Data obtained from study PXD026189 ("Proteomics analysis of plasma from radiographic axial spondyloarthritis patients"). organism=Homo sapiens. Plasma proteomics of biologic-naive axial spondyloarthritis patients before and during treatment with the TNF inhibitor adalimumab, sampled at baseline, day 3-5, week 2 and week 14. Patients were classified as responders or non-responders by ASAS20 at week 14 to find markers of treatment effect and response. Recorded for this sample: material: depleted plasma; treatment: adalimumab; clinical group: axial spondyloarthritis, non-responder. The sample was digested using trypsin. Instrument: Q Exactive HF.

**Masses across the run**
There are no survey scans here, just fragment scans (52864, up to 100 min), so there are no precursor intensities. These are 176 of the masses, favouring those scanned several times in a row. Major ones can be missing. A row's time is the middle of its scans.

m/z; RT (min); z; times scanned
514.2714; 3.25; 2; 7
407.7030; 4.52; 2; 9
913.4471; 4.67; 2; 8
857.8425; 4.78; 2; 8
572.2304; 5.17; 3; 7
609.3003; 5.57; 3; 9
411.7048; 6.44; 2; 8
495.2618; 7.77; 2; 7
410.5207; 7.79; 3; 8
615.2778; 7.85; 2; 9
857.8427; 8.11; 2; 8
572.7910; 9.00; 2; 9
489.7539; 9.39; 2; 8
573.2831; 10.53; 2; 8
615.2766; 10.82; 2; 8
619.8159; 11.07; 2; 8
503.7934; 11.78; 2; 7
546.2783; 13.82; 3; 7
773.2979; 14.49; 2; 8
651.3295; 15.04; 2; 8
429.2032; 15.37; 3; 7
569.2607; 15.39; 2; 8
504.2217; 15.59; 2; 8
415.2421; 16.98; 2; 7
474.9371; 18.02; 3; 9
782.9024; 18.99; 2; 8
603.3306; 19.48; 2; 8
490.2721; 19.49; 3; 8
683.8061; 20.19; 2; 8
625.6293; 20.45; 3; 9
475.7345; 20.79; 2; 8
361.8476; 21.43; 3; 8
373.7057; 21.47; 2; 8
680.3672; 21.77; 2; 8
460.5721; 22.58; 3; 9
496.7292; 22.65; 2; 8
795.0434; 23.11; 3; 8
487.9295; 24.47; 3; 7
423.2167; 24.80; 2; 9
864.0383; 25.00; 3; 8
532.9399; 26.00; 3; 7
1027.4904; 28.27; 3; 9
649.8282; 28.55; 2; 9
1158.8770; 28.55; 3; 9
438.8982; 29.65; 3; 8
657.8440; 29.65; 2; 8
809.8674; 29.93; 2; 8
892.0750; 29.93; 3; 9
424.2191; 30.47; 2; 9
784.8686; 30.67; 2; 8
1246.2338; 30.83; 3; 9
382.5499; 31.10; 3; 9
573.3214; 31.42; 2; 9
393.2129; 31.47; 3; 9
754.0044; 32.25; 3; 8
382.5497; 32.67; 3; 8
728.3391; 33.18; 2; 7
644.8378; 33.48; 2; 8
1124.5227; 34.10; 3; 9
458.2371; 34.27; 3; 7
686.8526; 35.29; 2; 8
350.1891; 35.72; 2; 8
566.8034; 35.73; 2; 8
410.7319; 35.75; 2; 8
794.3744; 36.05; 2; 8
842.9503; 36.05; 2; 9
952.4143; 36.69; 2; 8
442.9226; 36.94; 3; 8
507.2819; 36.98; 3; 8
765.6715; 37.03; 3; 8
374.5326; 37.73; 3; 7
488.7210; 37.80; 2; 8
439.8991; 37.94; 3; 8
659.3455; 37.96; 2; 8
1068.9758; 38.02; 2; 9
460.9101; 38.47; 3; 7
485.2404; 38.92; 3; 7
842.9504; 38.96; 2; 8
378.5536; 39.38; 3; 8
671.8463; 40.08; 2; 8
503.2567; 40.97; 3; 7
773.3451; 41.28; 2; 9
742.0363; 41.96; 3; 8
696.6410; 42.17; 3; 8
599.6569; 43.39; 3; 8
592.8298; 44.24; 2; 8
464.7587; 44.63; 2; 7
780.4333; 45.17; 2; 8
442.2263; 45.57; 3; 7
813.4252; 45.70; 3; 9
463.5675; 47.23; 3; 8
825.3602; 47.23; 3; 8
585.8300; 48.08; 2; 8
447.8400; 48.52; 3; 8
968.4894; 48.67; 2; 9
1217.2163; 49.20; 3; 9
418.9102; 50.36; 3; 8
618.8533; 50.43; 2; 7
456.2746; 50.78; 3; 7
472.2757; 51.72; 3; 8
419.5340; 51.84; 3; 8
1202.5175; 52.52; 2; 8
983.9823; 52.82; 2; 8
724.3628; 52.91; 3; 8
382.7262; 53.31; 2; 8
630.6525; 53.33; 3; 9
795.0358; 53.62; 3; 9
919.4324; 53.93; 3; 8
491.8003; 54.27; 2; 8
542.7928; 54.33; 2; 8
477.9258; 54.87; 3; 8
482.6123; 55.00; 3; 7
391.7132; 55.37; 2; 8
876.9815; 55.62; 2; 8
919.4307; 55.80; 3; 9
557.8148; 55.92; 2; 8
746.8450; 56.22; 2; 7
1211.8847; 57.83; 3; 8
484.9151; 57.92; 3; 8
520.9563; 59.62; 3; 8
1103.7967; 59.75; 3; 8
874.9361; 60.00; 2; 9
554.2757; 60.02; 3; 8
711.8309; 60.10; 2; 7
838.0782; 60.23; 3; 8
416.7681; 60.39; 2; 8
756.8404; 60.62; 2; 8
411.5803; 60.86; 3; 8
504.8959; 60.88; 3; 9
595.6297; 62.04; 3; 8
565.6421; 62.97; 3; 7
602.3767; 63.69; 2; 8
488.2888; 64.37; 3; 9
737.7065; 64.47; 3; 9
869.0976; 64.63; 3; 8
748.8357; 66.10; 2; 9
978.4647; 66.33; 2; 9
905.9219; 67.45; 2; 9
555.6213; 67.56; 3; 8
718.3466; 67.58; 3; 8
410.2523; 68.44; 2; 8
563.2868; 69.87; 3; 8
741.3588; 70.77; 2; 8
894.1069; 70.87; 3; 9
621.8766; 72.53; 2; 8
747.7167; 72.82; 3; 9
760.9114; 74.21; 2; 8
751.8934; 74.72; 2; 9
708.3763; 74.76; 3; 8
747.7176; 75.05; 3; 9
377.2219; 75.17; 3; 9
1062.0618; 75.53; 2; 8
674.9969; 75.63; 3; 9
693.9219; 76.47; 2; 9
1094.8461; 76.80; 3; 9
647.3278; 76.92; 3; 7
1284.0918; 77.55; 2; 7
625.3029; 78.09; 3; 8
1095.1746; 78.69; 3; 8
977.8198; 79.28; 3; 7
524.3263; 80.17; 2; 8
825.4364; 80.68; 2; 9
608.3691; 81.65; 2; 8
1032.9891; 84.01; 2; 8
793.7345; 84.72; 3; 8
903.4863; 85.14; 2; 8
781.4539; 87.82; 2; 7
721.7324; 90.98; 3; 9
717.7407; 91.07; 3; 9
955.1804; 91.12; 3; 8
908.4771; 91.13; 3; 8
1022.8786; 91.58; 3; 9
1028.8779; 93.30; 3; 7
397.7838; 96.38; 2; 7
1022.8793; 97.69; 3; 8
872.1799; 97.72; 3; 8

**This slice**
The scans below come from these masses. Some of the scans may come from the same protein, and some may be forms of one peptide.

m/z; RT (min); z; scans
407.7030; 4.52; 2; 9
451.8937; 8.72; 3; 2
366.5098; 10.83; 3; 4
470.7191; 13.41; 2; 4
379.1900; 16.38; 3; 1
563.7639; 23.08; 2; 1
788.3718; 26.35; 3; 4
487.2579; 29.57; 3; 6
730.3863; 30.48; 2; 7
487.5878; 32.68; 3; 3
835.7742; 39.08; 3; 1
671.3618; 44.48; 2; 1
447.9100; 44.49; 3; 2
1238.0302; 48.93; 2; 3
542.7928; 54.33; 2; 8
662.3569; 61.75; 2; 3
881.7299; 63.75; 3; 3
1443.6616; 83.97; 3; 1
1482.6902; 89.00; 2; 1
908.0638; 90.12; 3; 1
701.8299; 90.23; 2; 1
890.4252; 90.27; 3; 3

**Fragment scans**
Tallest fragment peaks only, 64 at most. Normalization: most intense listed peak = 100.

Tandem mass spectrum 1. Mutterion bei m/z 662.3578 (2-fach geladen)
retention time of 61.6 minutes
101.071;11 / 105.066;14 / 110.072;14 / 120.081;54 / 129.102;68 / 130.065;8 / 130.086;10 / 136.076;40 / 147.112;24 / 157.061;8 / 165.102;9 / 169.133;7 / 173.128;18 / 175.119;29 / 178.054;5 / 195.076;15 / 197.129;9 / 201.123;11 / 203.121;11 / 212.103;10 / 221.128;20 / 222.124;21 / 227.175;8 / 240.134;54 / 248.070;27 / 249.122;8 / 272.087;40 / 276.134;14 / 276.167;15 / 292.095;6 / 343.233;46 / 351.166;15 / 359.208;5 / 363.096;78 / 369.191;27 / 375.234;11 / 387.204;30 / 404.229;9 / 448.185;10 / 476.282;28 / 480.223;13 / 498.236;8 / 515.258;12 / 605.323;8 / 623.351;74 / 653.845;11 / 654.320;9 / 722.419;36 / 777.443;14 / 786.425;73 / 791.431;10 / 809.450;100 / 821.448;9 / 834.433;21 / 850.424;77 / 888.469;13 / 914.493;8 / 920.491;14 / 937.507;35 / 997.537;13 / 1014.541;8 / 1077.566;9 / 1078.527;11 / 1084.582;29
Best match: [Gln->pyro-Glu]-QKFQSVFTVTR
Certainty: very strong, 99%
Annotation: 101.071 (Q immonium), 120.081 (F immonium), 173.128 (int. TV-28), 175.119 (y1), 201.123 (int. TV), 221.128 (int. FT-28), 222.124 (b2-18), 240.134 (b2), 249.122 (int. FT), 276.134 (int. FQ), 276.167 (y2), 359.208 (a3), 369.191 (b3-18), 375.234 (y3), 387.204 (b3), 404.229 (int. KFQ), 476.282 (y4), 498.236 (b4-17), 515.258 (b4), 623.351 (y5), 653.845 (p-17^2+), 722.419 (y6), 791.431 (y7-18), 809.450 (y7), 920.491 (y8-17), 937.507 (y8), 1084.582 (y9)

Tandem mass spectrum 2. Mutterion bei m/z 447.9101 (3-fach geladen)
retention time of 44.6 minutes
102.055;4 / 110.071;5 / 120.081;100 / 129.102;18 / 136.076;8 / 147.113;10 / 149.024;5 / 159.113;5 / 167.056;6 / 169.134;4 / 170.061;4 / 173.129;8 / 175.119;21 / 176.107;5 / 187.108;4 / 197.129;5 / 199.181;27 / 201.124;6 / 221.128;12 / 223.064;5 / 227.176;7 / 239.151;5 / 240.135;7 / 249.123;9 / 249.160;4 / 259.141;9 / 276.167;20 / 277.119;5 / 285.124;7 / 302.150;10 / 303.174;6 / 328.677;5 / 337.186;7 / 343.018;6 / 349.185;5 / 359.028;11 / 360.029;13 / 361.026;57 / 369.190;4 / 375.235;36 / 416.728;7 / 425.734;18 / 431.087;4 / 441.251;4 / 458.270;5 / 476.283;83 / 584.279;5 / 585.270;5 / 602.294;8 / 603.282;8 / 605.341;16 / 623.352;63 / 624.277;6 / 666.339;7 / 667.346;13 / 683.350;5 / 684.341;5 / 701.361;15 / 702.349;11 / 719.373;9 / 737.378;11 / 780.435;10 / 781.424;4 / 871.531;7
Relative to scan 1, this peptide measures about 18.01 Da heavier. Shared peaks include scan 1's y1, y2, y3, y4 and y5.
Best match: QKFQ[Deamidated]SVFTVTR
Certainty: strong, 90%
Annotation: 120.081 (b2-18^2+), 159.113 (int. SV-28), 173.129 (int. TV-28), 175.119 (y1), 187.108 (int. SV), 201.124 (int. TV), 221.128 (int. FT-28), 239.151 (b2-18), 240.135 (b2-17), 249.123 (int. FT), 259.141 (y2-17), 276.167 (y2), 277.119 (int. FQ[Deamidated]), 303.174 (y5-18^2+), 375.235 (y3), 458.270 (y4-18), 476.283 (y4), 602.294 (b5-18), 603.282 (b5-17), 605.341 (y5-18), 623.352 (y5), 701.361 (b6-18), 702.349 (b6-17), 719.373 (b6)

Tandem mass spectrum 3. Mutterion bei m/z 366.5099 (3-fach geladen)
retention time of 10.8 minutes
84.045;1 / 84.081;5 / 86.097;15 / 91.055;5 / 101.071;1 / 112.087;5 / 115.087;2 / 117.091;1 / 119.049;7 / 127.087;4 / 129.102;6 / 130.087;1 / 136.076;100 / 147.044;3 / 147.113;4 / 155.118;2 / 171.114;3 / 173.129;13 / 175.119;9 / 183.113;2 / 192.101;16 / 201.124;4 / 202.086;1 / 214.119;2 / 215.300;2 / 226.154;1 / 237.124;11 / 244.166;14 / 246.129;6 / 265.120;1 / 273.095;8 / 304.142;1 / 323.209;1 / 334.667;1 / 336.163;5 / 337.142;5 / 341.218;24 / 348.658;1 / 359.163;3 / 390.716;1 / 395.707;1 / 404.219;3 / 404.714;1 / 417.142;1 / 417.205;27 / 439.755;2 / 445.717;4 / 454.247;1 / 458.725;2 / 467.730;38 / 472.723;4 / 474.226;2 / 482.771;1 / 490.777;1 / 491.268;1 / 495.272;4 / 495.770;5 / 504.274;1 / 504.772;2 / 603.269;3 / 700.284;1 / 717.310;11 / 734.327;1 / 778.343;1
Best match: YTVNQ[Deamidated]C[Carbamidomethyl]RR
Certainty: strong, 95%
Annotation: 112.087 (R-17 immonium), 136.076 (Y immonium), 173.129 (int. TV-28), 175.119 (y1), 183.113 (int. TV-18), 201.124 (int. TV), 214.119 (int. VN), 237.124 (a2), 246.129 (y3^2+), 265.120 (b2), 417.205 (y6^2+), 458.725 (y7-18^2+), 467.730 (y7^2+), 474.226 (y3-17), 603.269 (y4-17), 717.310 (y5-17)

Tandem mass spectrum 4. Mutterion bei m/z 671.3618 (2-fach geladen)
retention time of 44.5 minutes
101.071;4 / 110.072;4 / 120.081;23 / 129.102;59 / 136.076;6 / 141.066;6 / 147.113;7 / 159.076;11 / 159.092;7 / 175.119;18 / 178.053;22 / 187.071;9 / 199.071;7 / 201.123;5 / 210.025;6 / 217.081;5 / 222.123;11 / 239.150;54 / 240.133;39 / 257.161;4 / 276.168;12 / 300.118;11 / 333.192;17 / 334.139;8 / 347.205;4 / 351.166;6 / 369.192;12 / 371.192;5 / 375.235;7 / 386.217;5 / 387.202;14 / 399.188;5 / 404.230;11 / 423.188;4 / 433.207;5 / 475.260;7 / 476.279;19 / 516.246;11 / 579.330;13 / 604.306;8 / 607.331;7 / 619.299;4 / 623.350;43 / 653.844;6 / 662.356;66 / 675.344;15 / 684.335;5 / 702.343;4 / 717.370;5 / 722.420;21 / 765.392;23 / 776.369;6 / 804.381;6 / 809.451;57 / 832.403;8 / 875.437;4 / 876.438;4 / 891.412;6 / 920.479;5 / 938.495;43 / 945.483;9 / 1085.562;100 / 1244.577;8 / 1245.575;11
The same neutral mass as scan 2, at another charge and at about the same time. The peaks in common include that scan's y1, y2, y3, y4 and y5.
Best match: QKFQ[Deamidated]SVFTVTR
Certainty: very strong, 99%
Annotation: 101.071 (a1), 120.081 (F immonium), 175.119 (y1), 199.071 (int. Q[Deamidated]S-18), 201.123 (int. TV), 217.081 (int. Q[Deamidated]S), 239.150 (b2-18), 240.133 (b2-17), 257.161 (b2), 276.168 (y2), 375.235 (y3), 386.217 (b3-18), 387.202 (b3-17), 404.230 (b3), 476.279 (y4), 516.246 (b4-17), 607.331 (y10^2+), 623.350 (y5), 662.356 (p-18^2+), 702.343 (b6-17), 722.420 (y6), 809.451 (y7), 920.479 (y8-18), 938.495 (y8), 1085.562 (y9)

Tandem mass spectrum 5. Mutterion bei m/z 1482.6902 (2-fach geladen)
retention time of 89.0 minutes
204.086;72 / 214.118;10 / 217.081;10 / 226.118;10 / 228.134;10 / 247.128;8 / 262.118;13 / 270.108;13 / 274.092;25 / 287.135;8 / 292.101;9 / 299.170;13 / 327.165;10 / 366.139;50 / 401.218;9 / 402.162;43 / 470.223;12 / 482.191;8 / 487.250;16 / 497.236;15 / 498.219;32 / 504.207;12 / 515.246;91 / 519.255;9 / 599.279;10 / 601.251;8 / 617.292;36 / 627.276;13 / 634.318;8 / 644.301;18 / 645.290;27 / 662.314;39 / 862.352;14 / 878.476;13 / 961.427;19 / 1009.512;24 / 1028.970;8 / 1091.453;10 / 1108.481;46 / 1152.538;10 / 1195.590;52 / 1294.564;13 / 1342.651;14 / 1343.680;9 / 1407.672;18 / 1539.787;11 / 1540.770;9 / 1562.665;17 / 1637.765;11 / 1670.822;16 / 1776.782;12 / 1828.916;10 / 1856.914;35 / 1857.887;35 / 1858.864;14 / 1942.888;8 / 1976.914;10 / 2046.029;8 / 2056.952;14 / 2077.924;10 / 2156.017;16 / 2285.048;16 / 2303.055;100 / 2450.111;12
Best match: DTANLFPQTSLTLHMWPDTEGTFNVE
Certainty: strong, 90%
Annotation: 214.118 (int. NV), 217.081 (b2), 226.118 (int. PQ), 228.134 (int. NL), 247.128 (y2), 262.118 (int. FN), 270.108 (b3-18), 287.135 (int. TAN), 299.170 (int. ANL), 327.165 (int. PQT), 402.162 (b4), 487.250 (a5), 497.236 (b5-18), 498.219 (b5-17), 515.246 (b5), 634.318 (a6), 644.301 (b6-18), 645.290 (b6-17), 662.314 (b6), 1091.453 (y10-17), 1108.481 (y10), 1294.564 (y11), 1539.787 (b14), 1562.665 (y13), 1670.822 (b15), 1776.782 (y15), 1828.916 (a16), 1856.914 (b16), 1976.914 (y17), 2077.924 (y18), 2285.048 (y20-18), 2303.055 (y20), 2450.111 (y21)

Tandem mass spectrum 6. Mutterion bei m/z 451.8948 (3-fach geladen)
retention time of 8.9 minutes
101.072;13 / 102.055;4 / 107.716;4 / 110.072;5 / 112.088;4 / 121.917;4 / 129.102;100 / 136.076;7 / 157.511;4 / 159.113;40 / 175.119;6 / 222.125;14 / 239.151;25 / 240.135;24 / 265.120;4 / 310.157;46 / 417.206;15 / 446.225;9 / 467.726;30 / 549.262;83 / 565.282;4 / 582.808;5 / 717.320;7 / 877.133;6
Against scan 3, this peptide measures about 256.15 Da heavier. The peaks in common include that scan's y1, y6^2+ and y7^2+.
Best match: QKYTVN[Deamidated]QC[Carbamidomethyl]RR
Certainty: strong, 85%
Lower-ranked matches: QKYTVNQ[Deamidated]C[Carbamidomethyl]RR (very weak, 15%)
Annotation, assuming the first: 101.072 (a1), 112.088 (R-17 immonium), 136.076 (Y immonium), 175.119 (y1), 239.151 (b2-18), 240.135 (b2-17), 265.120 (int. YT), 310.157 (y4^2+), 417.206 (y6^2+), 467.726 (y7^2+), 549.262 (y8^2+)

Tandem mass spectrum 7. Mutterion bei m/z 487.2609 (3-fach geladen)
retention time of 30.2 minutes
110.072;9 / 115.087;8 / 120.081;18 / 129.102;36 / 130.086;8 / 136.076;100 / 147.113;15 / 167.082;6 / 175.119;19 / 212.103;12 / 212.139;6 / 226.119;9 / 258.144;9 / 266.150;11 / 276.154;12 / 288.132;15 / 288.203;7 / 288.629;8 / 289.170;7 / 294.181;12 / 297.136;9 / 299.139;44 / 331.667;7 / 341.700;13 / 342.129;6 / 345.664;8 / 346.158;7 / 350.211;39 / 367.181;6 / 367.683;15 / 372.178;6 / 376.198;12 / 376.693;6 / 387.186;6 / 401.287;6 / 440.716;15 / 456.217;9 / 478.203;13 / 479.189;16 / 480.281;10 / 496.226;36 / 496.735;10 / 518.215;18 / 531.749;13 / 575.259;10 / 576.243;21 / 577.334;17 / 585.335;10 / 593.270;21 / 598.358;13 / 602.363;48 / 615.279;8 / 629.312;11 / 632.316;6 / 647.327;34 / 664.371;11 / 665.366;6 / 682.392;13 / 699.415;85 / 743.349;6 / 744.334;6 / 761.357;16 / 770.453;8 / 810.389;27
Best match: QTHQ[Deamidated]PPAPNSLIR
Certainty: strong, 95%
Annotation: 110.072 (H immonium), 175.119 (y1), 212.103 (b2-18), 266.150 (int. PPA), 288.132 (b5-18^2+), 288.203 (y2), 297.136 (b5^2+), 341.700 (y6-17^2+), 345.664 (b6^2+), 350.211 (y6^2+), 372.178 (b7-18^2+), 401.287 (y3), 478.203 (b4-18), 479.189 (b4-17), 575.259 (b5-18), 576.243 (b5-17), 585.335 (y5-17), 593.270 (b5), 602.363 (y5), 682.392 (y6-17), 699.415 (y6), 743.349 (b7-18), 744.334 (b7-17), 761.357 (b7), 770.453 (y7)

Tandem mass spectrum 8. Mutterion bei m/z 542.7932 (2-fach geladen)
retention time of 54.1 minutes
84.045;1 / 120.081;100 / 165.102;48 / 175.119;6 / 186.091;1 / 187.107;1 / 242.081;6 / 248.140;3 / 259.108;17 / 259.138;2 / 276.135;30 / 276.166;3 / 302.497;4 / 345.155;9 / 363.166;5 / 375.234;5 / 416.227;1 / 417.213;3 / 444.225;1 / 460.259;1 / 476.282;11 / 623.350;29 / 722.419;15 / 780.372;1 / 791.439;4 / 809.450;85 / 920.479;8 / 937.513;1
Compared with scan 1, this peptide measures about 239.13 Da lighter. The peaks in common include that scan's y1, y2, y3, y4, y5, y6, y7 and y8. Shifted by that mass: scan 1's b4 to 276.135 (b2 here).
Best match: FQSVFTVTR
Certainty: very strong, 99%
Annotation: 84.045 (Q-17 immonium), 120.081 (F immonium), 175.119 (y1), 187.107 (int. SV), 248.140 (a2), 259.108 (b2-17), 259.138 (y2-17), 276.135 (b2), 276.166 (y2), 345.155 (b3-18), 363.166 (b3), 375.234 (y3), 444.225 (b4-18), 476.282 (y4), 623.350 (y5), 722.419 (y6), 791.439 (y7-18), 809.450 (y7), 920.479 (y8-17), 937.513 (y8)

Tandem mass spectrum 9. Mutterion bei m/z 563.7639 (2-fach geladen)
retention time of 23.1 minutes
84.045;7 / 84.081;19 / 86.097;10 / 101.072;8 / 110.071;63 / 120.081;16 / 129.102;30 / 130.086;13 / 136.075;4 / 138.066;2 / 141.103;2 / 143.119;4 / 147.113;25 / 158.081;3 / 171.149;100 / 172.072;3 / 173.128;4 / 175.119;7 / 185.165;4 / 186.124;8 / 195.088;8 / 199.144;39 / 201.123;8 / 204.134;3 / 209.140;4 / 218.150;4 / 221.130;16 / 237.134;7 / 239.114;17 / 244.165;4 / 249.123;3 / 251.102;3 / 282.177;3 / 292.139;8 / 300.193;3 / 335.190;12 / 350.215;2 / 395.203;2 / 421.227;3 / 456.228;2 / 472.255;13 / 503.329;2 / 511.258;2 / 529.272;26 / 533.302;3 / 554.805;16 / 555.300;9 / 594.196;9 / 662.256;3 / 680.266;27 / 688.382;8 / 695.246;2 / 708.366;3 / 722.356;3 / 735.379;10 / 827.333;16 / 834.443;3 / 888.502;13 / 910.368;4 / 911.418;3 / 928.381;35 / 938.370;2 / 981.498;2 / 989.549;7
Best match: VVTFC[Trioxidation]GHTSK
Certainty: strong, 90%
Annotation: 84.081 (K-17 immonium), 110.071 (H immonium), 120.081 (F immonium), 129.102 (y1-18), 130.086 (y1-17), 147.113 (y1), 171.149 (a2), 173.128 (int. VT-28), 195.088 (int. GH), 199.144 (b2), 201.123 (int. VT), 221.130 (int. TF-28), 239.114 (int. HT), 249.123 (int. TF), 282.177 (b3-18), 300.193 (b3), 335.190 (y3), 472.255 (y4), 511.258 (y5-18), 529.272 (y5), 662.256 (y6-18), 680.266 (y6), 827.333 (y7), 910.368 (y8-18), 928.381 (y8)

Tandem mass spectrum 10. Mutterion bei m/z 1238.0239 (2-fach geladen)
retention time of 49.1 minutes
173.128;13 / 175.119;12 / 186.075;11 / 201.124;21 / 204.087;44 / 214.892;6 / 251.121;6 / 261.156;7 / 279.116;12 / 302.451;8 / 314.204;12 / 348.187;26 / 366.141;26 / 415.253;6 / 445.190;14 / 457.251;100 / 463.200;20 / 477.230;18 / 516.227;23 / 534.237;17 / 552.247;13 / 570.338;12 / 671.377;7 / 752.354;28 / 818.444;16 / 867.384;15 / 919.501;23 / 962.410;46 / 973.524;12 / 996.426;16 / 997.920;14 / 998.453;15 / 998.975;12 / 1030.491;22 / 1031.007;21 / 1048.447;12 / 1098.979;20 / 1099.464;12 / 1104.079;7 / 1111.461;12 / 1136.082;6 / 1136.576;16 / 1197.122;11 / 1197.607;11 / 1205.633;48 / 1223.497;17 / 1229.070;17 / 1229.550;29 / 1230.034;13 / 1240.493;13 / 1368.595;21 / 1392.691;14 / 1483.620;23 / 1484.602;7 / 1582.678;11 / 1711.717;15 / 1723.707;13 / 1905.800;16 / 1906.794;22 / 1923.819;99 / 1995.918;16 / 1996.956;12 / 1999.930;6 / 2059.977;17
Best match: MFTTAPDQ[Deamidated]VDKEDEDFQESNK
Certainty: very strong, 98%
Annotation: 251.121 (a2), 261.156 (y2), 279.116 (b2), 348.187 (y3), 463.200 (b4-18), 477.230 (y4), 534.237 (b5-18), 552.247 (b5), 752.354 (y6), 867.384 (y7), 962.410 (y16^2+), 996.426 (y8), 997.920 (y17^2+), 1048.447 (y18^2+), 1098.979 (y19^2+), 1111.461 (y9), 1240.493 (y10), 1368.595 (y11), 1483.620 (y12), 1582.678 (y13), 1711.717 (y14), 1723.707 (b15), 1905.800 (y16-18), 1906.794 (y16-17), 1923.819 (y16)

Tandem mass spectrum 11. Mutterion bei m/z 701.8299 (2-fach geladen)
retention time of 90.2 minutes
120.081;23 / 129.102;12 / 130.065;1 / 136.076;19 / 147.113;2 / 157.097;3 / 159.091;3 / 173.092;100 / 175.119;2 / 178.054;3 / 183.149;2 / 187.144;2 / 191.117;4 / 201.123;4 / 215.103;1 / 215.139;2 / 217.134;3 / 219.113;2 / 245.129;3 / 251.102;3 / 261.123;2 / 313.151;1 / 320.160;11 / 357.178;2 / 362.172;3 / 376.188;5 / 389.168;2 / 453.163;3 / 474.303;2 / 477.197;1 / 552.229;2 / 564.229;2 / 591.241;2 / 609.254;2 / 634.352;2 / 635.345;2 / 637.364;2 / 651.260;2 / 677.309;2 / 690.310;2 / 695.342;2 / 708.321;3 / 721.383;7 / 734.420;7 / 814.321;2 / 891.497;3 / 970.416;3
Best match: GVYSSDVFDIFPG
Certainty: very strong, 99%
Annotation: 120.081 (F immonium), 129.102 (a2), 136.076 (Y immonium), 157.097 (b2), 173.092 (y2), 215.103 (int. DV), 217.134 (int. FP-28), 245.129 (int. FP), 251.102 (int. YS), 320.160 (b3), 362.172 (int. DVF), 376.188 (int. FDI), 389.168 (int. SSDV), 453.163 (int. YSSD), 477.197 (int. DVFD), 591.241 (b6-18), 609.254 (b6), 690.310 (b7-18), 695.342 (y6), 708.321 (b7), 970.416 (b9)

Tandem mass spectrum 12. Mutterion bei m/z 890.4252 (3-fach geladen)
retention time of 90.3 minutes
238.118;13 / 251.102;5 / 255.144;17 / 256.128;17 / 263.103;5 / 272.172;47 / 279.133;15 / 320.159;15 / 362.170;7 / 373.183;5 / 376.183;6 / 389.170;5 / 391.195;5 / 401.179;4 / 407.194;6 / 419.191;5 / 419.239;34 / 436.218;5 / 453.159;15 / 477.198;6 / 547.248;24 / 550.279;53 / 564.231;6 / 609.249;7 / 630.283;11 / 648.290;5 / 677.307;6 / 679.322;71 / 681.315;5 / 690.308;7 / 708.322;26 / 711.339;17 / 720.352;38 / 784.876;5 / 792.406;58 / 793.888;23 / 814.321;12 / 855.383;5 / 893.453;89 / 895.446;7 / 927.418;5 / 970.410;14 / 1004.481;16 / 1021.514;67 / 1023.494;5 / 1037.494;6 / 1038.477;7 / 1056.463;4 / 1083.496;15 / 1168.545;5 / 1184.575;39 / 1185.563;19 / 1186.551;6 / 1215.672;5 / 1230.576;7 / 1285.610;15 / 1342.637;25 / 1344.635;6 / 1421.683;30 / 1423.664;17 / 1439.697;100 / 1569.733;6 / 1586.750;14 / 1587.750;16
Relative to scan 11, the neutral mass is about 1266.61 Da heavier. Recurring here: that scan's b3, b6, b7 and b9. Moved by the same mass: scan 11's y2 to 1439.697 (y12 here).
Best match: GVYSSDVFDIFPGTYQTLEMFPR
Certainty: very strong, 99%
Annotation: 238.118 (int. PGT-18), 251.102 (int. YS), 255.144 (y2-17), 256.128 (int. PGT), 263.103 (int. FD), 272.172 (y2), 320.159 (b3), 362.170 (int. DVF), 376.183 (int. FDI), 407.194 (b4), 419.191 (int. PGTY), 419.239 (y3), 453.159 (int. YSSD), 477.198 (int. DVFD), 547.248 (int. PGTYQ), 550.279 (y4), 609.249 (b6), 679.322 (y5), 690.308 (b7-18), 708.322 (b7), 711.339 (y12-18^2+), 720.352 (y12^2+), 784.876 (y13-18^2+), 792.406 (y6), 793.888 (y13^2+), 855.383 (b8), 893.453 (y7), 970.410 (b9), 1004.481 (y8-17), 1021.514 (y8), 1083.496 (b10), 1184.575 (y9), 1230.576 (b11), 1285.610 (y10), 1342.637 (y11), 1421.683 (y12-18), 1439.697 (y12), 1569.733 (y13-17), 1586.750 (y13), 1587.750 (y13 M+1)

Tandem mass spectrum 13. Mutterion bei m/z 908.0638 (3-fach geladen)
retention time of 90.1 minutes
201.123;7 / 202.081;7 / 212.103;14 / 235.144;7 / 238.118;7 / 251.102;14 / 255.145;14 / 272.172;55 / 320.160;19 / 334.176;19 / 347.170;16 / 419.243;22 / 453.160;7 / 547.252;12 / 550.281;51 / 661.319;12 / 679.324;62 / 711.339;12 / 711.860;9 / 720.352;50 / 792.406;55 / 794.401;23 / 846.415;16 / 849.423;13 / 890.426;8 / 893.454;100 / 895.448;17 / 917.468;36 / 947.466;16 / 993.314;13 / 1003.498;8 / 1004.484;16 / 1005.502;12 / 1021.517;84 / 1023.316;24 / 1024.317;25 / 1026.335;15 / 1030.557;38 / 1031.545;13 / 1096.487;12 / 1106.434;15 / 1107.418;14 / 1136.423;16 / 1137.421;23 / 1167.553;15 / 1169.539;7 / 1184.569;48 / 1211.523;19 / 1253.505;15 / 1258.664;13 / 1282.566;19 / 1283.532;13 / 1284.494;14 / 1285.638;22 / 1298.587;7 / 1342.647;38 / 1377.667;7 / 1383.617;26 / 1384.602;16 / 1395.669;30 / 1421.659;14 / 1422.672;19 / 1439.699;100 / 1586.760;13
Relative to scan 12, the neutral mass is about 52.92 Da heavier. Recurring here: that scan's y7, y8, y9, y10, y11, y12, y12^2+ and y13. Moved by the same mass: that scan's b9 to 1023.316, b10 to 1136.423.
Best match: GVYSSDVFDIFPGTYQTLEMFPR with an iron(III) ion in place of three protons (+52.911 Da); the site is not settled
Certainty: strong, 90%
Annotation: 251.102 (int. YS), 255.145 (y2-17), 272.172 (y2), 320.160 (b3), 419.243 (y3), 453.160 (int. YSSD), 547.252 (int. PGTYQ), 550.281 (y4), 661.319 (y5-18), 679.324 (y5), 711.339 (y12-18^2+), 720.352 (y12^2+), 792.406 (y6), 893.454 (y7), 1003.498 (y8-18), 1004.484 (y8-17), 1021.517 (y8), 1023.316 (b9), 1024.317 (b9 M+1), 1136.423 (b10), 1167.553 (y9-17), 1184.569 (y9), 1283.532 (y21^2+), 1285.638 (y10), 1342.647 (y11), 1422.672 (y12-17), 1439.699 (y12), 1586.760 (y13)

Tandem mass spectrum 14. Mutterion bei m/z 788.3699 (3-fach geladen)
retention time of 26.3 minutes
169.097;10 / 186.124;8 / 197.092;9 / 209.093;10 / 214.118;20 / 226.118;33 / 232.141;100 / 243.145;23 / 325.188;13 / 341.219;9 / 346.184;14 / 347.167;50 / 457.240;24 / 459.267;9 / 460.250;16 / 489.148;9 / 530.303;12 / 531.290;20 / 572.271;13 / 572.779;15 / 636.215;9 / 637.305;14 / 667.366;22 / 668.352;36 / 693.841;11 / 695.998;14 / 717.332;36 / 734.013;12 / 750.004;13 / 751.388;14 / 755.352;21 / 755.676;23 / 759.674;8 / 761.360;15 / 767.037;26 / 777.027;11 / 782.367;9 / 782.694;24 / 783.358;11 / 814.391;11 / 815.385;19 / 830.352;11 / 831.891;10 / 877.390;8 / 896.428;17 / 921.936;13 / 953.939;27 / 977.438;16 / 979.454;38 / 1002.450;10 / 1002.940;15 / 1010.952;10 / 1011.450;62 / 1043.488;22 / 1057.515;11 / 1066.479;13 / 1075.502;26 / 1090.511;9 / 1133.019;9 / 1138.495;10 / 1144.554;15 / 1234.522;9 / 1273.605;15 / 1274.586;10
Best match: VNKDDEEFIESNKM[Oxidation]HAIN[Deamidated]GR
Certainty: very strong, 98%
Annotation: 186.124 (a2), 197.092 (b2-17), 214.118 (b2), 232.141 (y2), 243.145 (int. NK), 325.188 (b3-17), 347.167 (y3), 457.240 (b4), 460.250 (y4), 489.148 (int. DDEE), 531.290 (y5), 572.271 (b5), 572.779 (y10^2+), 637.305 (y11^2+), 668.352 (y6), 693.841 (y12^2+), 717.332 (y18^3+), 751.388 (y7-64), 755.352 (y19^3+), 767.037 (p-64^3+), 782.367 (p-18^3+), 782.694 (p-17^3+), 815.385 (y7), 830.352 (b7), 831.891 (y14^2+), 896.428 (y15^2+), 921.936 (y16-64^2+), 953.939 (y16^2+), 977.438 (b8), 979.454 (y17-64^2+), 1002.450 (y17-18^2+), 1002.940 (y17-17^2+), 1011.450 (y17^2+), 1057.515 (y9), 1066.479 (b18^2+), 1075.502 (y18^2+), 1090.511 (b9), 1144.554 (y10), 1273.605 (y11)

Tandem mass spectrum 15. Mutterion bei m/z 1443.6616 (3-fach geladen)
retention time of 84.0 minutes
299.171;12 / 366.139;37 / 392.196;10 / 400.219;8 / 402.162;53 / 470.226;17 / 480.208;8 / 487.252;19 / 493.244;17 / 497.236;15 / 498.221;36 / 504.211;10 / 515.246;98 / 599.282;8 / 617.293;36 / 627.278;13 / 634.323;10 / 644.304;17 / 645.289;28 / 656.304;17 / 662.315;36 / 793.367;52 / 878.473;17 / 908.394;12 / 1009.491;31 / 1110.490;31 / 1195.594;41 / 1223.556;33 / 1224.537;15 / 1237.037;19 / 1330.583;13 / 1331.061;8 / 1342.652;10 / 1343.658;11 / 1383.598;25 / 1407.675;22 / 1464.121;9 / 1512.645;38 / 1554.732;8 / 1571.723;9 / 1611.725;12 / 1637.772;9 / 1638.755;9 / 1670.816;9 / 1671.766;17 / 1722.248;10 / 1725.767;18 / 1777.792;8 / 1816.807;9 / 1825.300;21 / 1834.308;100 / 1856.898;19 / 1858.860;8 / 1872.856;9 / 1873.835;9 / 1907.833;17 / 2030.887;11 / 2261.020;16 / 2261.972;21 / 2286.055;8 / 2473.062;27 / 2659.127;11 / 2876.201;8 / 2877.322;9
Relative to scan 5, the neutral mass is about 1364.60 Da heavier. Shared peaks include that scan's b4, b5, b6, b15 and b16. Shifted by that mass: scan 5's y2 to 1611.725 (y14 here), y10 to 2473.062 (y22 here), y11 to 2659.127 (y23 here).
Best match: DTANLFPQTSLTLHMWPDTEGTFNVEC[Carbamidomethyl]LTTDHYTGGMK
Certainty: very strong, 99%
Annotation: 299.171 (int. ANL), 392.196 (y4), 400.219 (int. TANL), 402.162 (b4), 487.252 (a5), 493.244 (y5), 497.236 (b5-18), 498.221 (b5-17), 504.211 (int. EC[Carbamidomethyl]LT), 515.246 (b5), 634.323 (a6), 644.304 (b6-18), 645.289 (b6-17), 656.304 (y6), 662.315 (b6), 793.367 (y7), 908.394 (y8), 1110.490 (y10), 1223.556 (y11), 1237.037 (y22^2+), 1383.598 (y12), 1464.121 (y25^2+), 1512.645 (y13), 1611.725 (y14), 1670.816 (b15), 1725.767 (y15), 1825.300 (y32-18^2+), 1834.308 (y32^2+), 1856.898 (b16), 1872.856 (y16), 1907.833 (y33^2+), 2030.887 (y18), 2261.020 (y20), 2473.062 (y22), 2659.127 (y23)

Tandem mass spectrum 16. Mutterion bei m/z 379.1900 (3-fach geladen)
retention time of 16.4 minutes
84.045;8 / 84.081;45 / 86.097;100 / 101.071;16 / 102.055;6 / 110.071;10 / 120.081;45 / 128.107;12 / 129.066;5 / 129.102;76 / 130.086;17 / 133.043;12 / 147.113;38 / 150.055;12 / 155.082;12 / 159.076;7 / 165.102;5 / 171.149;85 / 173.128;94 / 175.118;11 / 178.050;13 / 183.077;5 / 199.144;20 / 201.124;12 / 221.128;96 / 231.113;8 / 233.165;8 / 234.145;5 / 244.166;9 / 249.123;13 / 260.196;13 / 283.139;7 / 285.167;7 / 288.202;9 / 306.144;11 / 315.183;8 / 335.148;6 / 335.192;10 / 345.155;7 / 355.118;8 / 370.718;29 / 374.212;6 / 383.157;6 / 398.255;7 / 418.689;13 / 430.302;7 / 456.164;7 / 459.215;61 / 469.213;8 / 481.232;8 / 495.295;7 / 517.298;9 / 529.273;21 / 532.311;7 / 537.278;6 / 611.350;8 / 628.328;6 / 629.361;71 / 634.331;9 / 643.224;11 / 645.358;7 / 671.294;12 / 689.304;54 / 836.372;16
Against scan 9, this peptide measures about 9.03 Da heavier. Recurring here: scan 9's b2, y1, y3 and y5. Moved by the same mass: scan 9's y6 to 689.304, y7 to 836.372.
Best match: VVTFC[Carbamidomethyl]GHTSK
Certainty: very strong, 99%
Annotation: 84.081 (K-17 immonium), 110.071 (H immonium), 120.081 (F immonium), 129.102 (y1-18), 130.086 (y1-17), 133.043 (C(cam) immonium), 147.113 (y1), 171.149 (a2), 199.144 (b2), 234.145 (y2), 335.192 (y3), 345.155 (y6^2+), 355.118 (int. C[Carbamidomethyl]GH), 418.689 (y7^2+), 456.164 (int. C[Carbamidomethyl]GHT), 469.213 (y8^2+), 529.273 (y5), 671.294 (y6-18), 689.304 (y6), 836.372 (y7)

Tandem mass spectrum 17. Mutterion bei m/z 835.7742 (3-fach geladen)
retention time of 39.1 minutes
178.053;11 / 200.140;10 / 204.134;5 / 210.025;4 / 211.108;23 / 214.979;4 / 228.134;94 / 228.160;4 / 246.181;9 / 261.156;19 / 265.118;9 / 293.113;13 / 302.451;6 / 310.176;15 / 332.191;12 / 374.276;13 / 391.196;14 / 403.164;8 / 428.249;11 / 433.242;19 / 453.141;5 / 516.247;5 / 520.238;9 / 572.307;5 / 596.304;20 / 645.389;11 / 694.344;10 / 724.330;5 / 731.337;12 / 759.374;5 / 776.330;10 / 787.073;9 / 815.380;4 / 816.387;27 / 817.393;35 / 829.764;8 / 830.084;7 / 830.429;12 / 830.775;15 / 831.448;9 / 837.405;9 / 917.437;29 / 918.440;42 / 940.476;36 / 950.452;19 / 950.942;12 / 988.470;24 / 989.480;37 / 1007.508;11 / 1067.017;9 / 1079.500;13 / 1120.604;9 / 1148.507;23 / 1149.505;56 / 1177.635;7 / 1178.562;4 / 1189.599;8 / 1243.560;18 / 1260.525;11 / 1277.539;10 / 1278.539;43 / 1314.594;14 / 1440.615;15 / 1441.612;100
Best match: KAEEEHLGILGPQLHADVGDKVK with a sodium ion in place of a proton (+21.982 Da) (unlocalised)
Certainty: weak, 40%
Annotation: 200.140 (b2), 246.181 (y2), 374.276 (y3), 645.389 (y6), 724.330 (b6), 829.764 (p-18^3+), 830.084 (p-17^3+), 837.405 (b7), 1007.508 (b9), 1120.604 (b10), 1177.635 (b11)

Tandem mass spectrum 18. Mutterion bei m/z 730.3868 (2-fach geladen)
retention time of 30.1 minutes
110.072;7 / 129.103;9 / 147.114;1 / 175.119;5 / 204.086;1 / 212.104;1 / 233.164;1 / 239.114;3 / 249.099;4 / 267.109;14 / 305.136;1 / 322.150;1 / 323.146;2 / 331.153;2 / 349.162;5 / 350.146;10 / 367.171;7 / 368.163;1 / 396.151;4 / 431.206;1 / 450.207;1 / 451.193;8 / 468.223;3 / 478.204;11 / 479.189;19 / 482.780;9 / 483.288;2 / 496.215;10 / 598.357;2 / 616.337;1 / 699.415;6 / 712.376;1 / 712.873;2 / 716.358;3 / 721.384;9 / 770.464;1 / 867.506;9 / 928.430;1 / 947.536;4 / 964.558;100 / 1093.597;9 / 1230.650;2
Best match: QTHQ[Deamidated]PPAPNSLIR
Certainty: very strong, 99%
Annotation: 110.072 (H immonium), 175.119 (y1), 212.104 (b2-18), 239.114 (int. TH), 267.109 (int. HQ[Deamidated]), 349.162 (b3-18), 350.146 (b3-17), 367.171 (b3), 468.223 (a4), 478.204 (b4-18), 479.189 (b4-17), 482.780 (y9^2+), 496.215 (b4), 699.415 (y6), 721.384 (p-18^2+), 867.506 (y8), 947.536 (y9-17), 964.558 (y9), 1093.597 (y10), 1230.650 (y11)

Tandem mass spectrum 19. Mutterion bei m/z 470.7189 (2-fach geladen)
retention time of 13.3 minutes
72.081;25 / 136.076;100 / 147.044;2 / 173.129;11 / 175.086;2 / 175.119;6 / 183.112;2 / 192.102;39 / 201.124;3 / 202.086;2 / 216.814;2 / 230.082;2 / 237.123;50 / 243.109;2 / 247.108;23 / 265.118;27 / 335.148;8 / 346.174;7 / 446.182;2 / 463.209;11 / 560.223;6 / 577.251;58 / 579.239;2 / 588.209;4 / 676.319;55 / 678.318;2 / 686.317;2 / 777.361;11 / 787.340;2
Best match: YTVNQC[Carbamidomethyl]R
Certainty: very strong, 99%
Annotation: 72.081 (V immonium), 136.076 (Y immonium), 173.129 (int. TV-28), 175.119 (y1), 183.112 (int. TV-18), 201.124 (int. TV), 237.123 (a2), 243.109 (int. NQ), 247.108 (b2-18), 265.118 (b2), 335.148 (y2), 346.174 (b3-18), 446.182 (y3-17), 463.209 (y3), 560.223 (y4-17), 577.251 (y4), 676.319 (y5), 777.361 (y6)

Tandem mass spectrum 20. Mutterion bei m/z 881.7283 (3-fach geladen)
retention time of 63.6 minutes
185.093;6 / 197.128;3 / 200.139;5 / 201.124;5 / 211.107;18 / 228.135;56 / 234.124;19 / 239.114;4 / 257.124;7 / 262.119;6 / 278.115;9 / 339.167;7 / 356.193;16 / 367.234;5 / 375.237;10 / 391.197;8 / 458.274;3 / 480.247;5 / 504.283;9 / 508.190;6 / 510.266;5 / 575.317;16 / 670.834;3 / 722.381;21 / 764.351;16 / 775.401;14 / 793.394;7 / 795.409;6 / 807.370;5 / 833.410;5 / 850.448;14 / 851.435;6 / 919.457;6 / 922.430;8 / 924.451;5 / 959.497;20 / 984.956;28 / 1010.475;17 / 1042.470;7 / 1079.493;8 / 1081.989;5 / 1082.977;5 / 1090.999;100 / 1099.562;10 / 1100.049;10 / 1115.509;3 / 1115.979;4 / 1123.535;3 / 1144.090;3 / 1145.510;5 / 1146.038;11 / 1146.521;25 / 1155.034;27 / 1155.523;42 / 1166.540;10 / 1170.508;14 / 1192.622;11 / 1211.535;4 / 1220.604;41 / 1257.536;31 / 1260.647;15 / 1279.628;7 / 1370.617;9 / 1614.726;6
Best match: none found

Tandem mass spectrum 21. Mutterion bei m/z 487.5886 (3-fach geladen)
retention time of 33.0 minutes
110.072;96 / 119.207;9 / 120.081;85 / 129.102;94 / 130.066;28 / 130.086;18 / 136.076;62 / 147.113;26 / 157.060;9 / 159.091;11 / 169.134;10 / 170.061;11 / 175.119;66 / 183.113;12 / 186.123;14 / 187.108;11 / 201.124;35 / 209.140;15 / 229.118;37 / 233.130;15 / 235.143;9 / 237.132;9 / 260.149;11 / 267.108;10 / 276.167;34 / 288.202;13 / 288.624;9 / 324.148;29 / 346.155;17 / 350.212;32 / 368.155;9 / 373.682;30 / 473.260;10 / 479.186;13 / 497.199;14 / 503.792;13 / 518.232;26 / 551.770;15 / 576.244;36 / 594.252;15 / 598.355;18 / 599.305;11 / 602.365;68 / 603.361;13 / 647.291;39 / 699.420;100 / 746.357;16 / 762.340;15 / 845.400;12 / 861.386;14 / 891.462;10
Compared with scan 7, this peptide measures about 0.98 Da heavier. Recurring here: scan 7's y1, y2, y5, y6 and y6^2+. Moved by the same mass, divided by the ion's charge: scan 7's b5 to 594.252, b6^2+ to 346.155, b7 to 762.340.
Best match: Q[Deamidated]THQ[Deamidated]PPAPNSLIR
Certainty: strong, 95%
Annotation: 110.072 (H immonium), 175.119 (y1), 288.202 (y2), 288.624 (b5-18^2+), 346.155 (b6^2+), 350.212 (y6^2+), 368.155 (b3), 479.186 (b4-18), 497.199 (b4), 576.244 (b5-18), 594.252 (b5), 602.365 (y5), 699.420 (y6), 762.340 (b7)

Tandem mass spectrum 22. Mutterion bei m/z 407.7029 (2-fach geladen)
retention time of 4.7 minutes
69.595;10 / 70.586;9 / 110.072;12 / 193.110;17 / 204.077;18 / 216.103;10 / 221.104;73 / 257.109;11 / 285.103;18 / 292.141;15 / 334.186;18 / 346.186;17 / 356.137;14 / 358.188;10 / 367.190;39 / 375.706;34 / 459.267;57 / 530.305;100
Best match: M[Oxidation]HAINGR
Certainty: very strong, 99%
Annotation: 110.072 (H immonium), 221.104 (b2-64), 257.109 (a2), 285.103 (b2), 292.141 (b5^2+), 334.186 (y6^2+), 346.186 (y3), 356.137 (b3), 375.706 (p-64^2+), 459.267 (y4), 530.305 (y5)

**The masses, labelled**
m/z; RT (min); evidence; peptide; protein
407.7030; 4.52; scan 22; M[Oxidation]HAINGR; CP
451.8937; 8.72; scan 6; QKYTVN[Deamidated]QC[Carbamidomethyl]RR (site uncertain); CP
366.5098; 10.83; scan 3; YTVNQ[Deamidated]C[Carbamidomethyl]RR; CP
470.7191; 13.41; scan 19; YTVNQC[Carbamidomethyl]R; CP
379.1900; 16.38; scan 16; VVTFC[Carbamidomethyl]GHTSK; C1QC
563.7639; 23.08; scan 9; VVTFC[Trioxidation]GHTSK; C1QC
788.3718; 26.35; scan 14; VNKDDEEFIESNKM[Oxidation]HAIN[Deamidated]GR; CP
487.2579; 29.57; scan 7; QTHQ[Deamidated]PPAPNSLIR; C1QC
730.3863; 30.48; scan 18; QTHQ[Deamidated]PPAPNSLIR; C1QC
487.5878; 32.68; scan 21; Q[Deamidated]THQ[Deamidated]PPAPNSLIR; C1QC
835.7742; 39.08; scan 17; KAEEEHLGILGPQLHADVGDKVK plus a sodium ion in place of a proton (+21.982 Da), site not determined (only a guess); CP, if the peptide is right
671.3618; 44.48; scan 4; QKFQ[Deamidated]SVFTVTR; C1QC
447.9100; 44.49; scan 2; QKFQ[Deamidated]SVFTVTR; C1QC
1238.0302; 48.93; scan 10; MFTTAPDQ[Deamidated]VDKEDEDFQESNK; CP
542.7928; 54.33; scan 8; FQSVFTVTR; C1QC
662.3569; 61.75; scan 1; [Gln->pyro-Glu]-QKFQSVFTVTR; C1QC
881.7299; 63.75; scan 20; unassigned; -
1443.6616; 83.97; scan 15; DTANLFPQTSLTLHMWPDTEGTFNVEC[Carbamidomethyl]LTTDHYTGGMK; CP
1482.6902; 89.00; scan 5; DTANLFPQTSLTLHMWPDTEGTFNVE; CP
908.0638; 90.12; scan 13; GVYSSDVFDIFPGTYQTLEMFPR with an iron(III) ion in place of three protons (+52.911 Da) (unlocalised); CP
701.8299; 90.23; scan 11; GVYSSDVFDIFPG; CP
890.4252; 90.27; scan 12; GVYSSDVFDIFPGTYQTLEMFPR; CP

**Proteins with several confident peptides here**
- Scans 1, 2, 4, 7, 8, 9, 16, 18 and 21: 4 peptides of Complement C1q subcomponent subunit C (C1QC, P02747). These scans cover residues 116-139 and 189-198 of its 245 residues.
- Scans 3, 5, 6, 10, 11, 12, 13, 14, 15, 19 and 22: 10 peptides of Ceruloplasmin (CP, P00450). These scans cover residues 599-619, 673-720, 945-964 and 1009-1031 of its 1065 residues. Scan 17 may belong here too.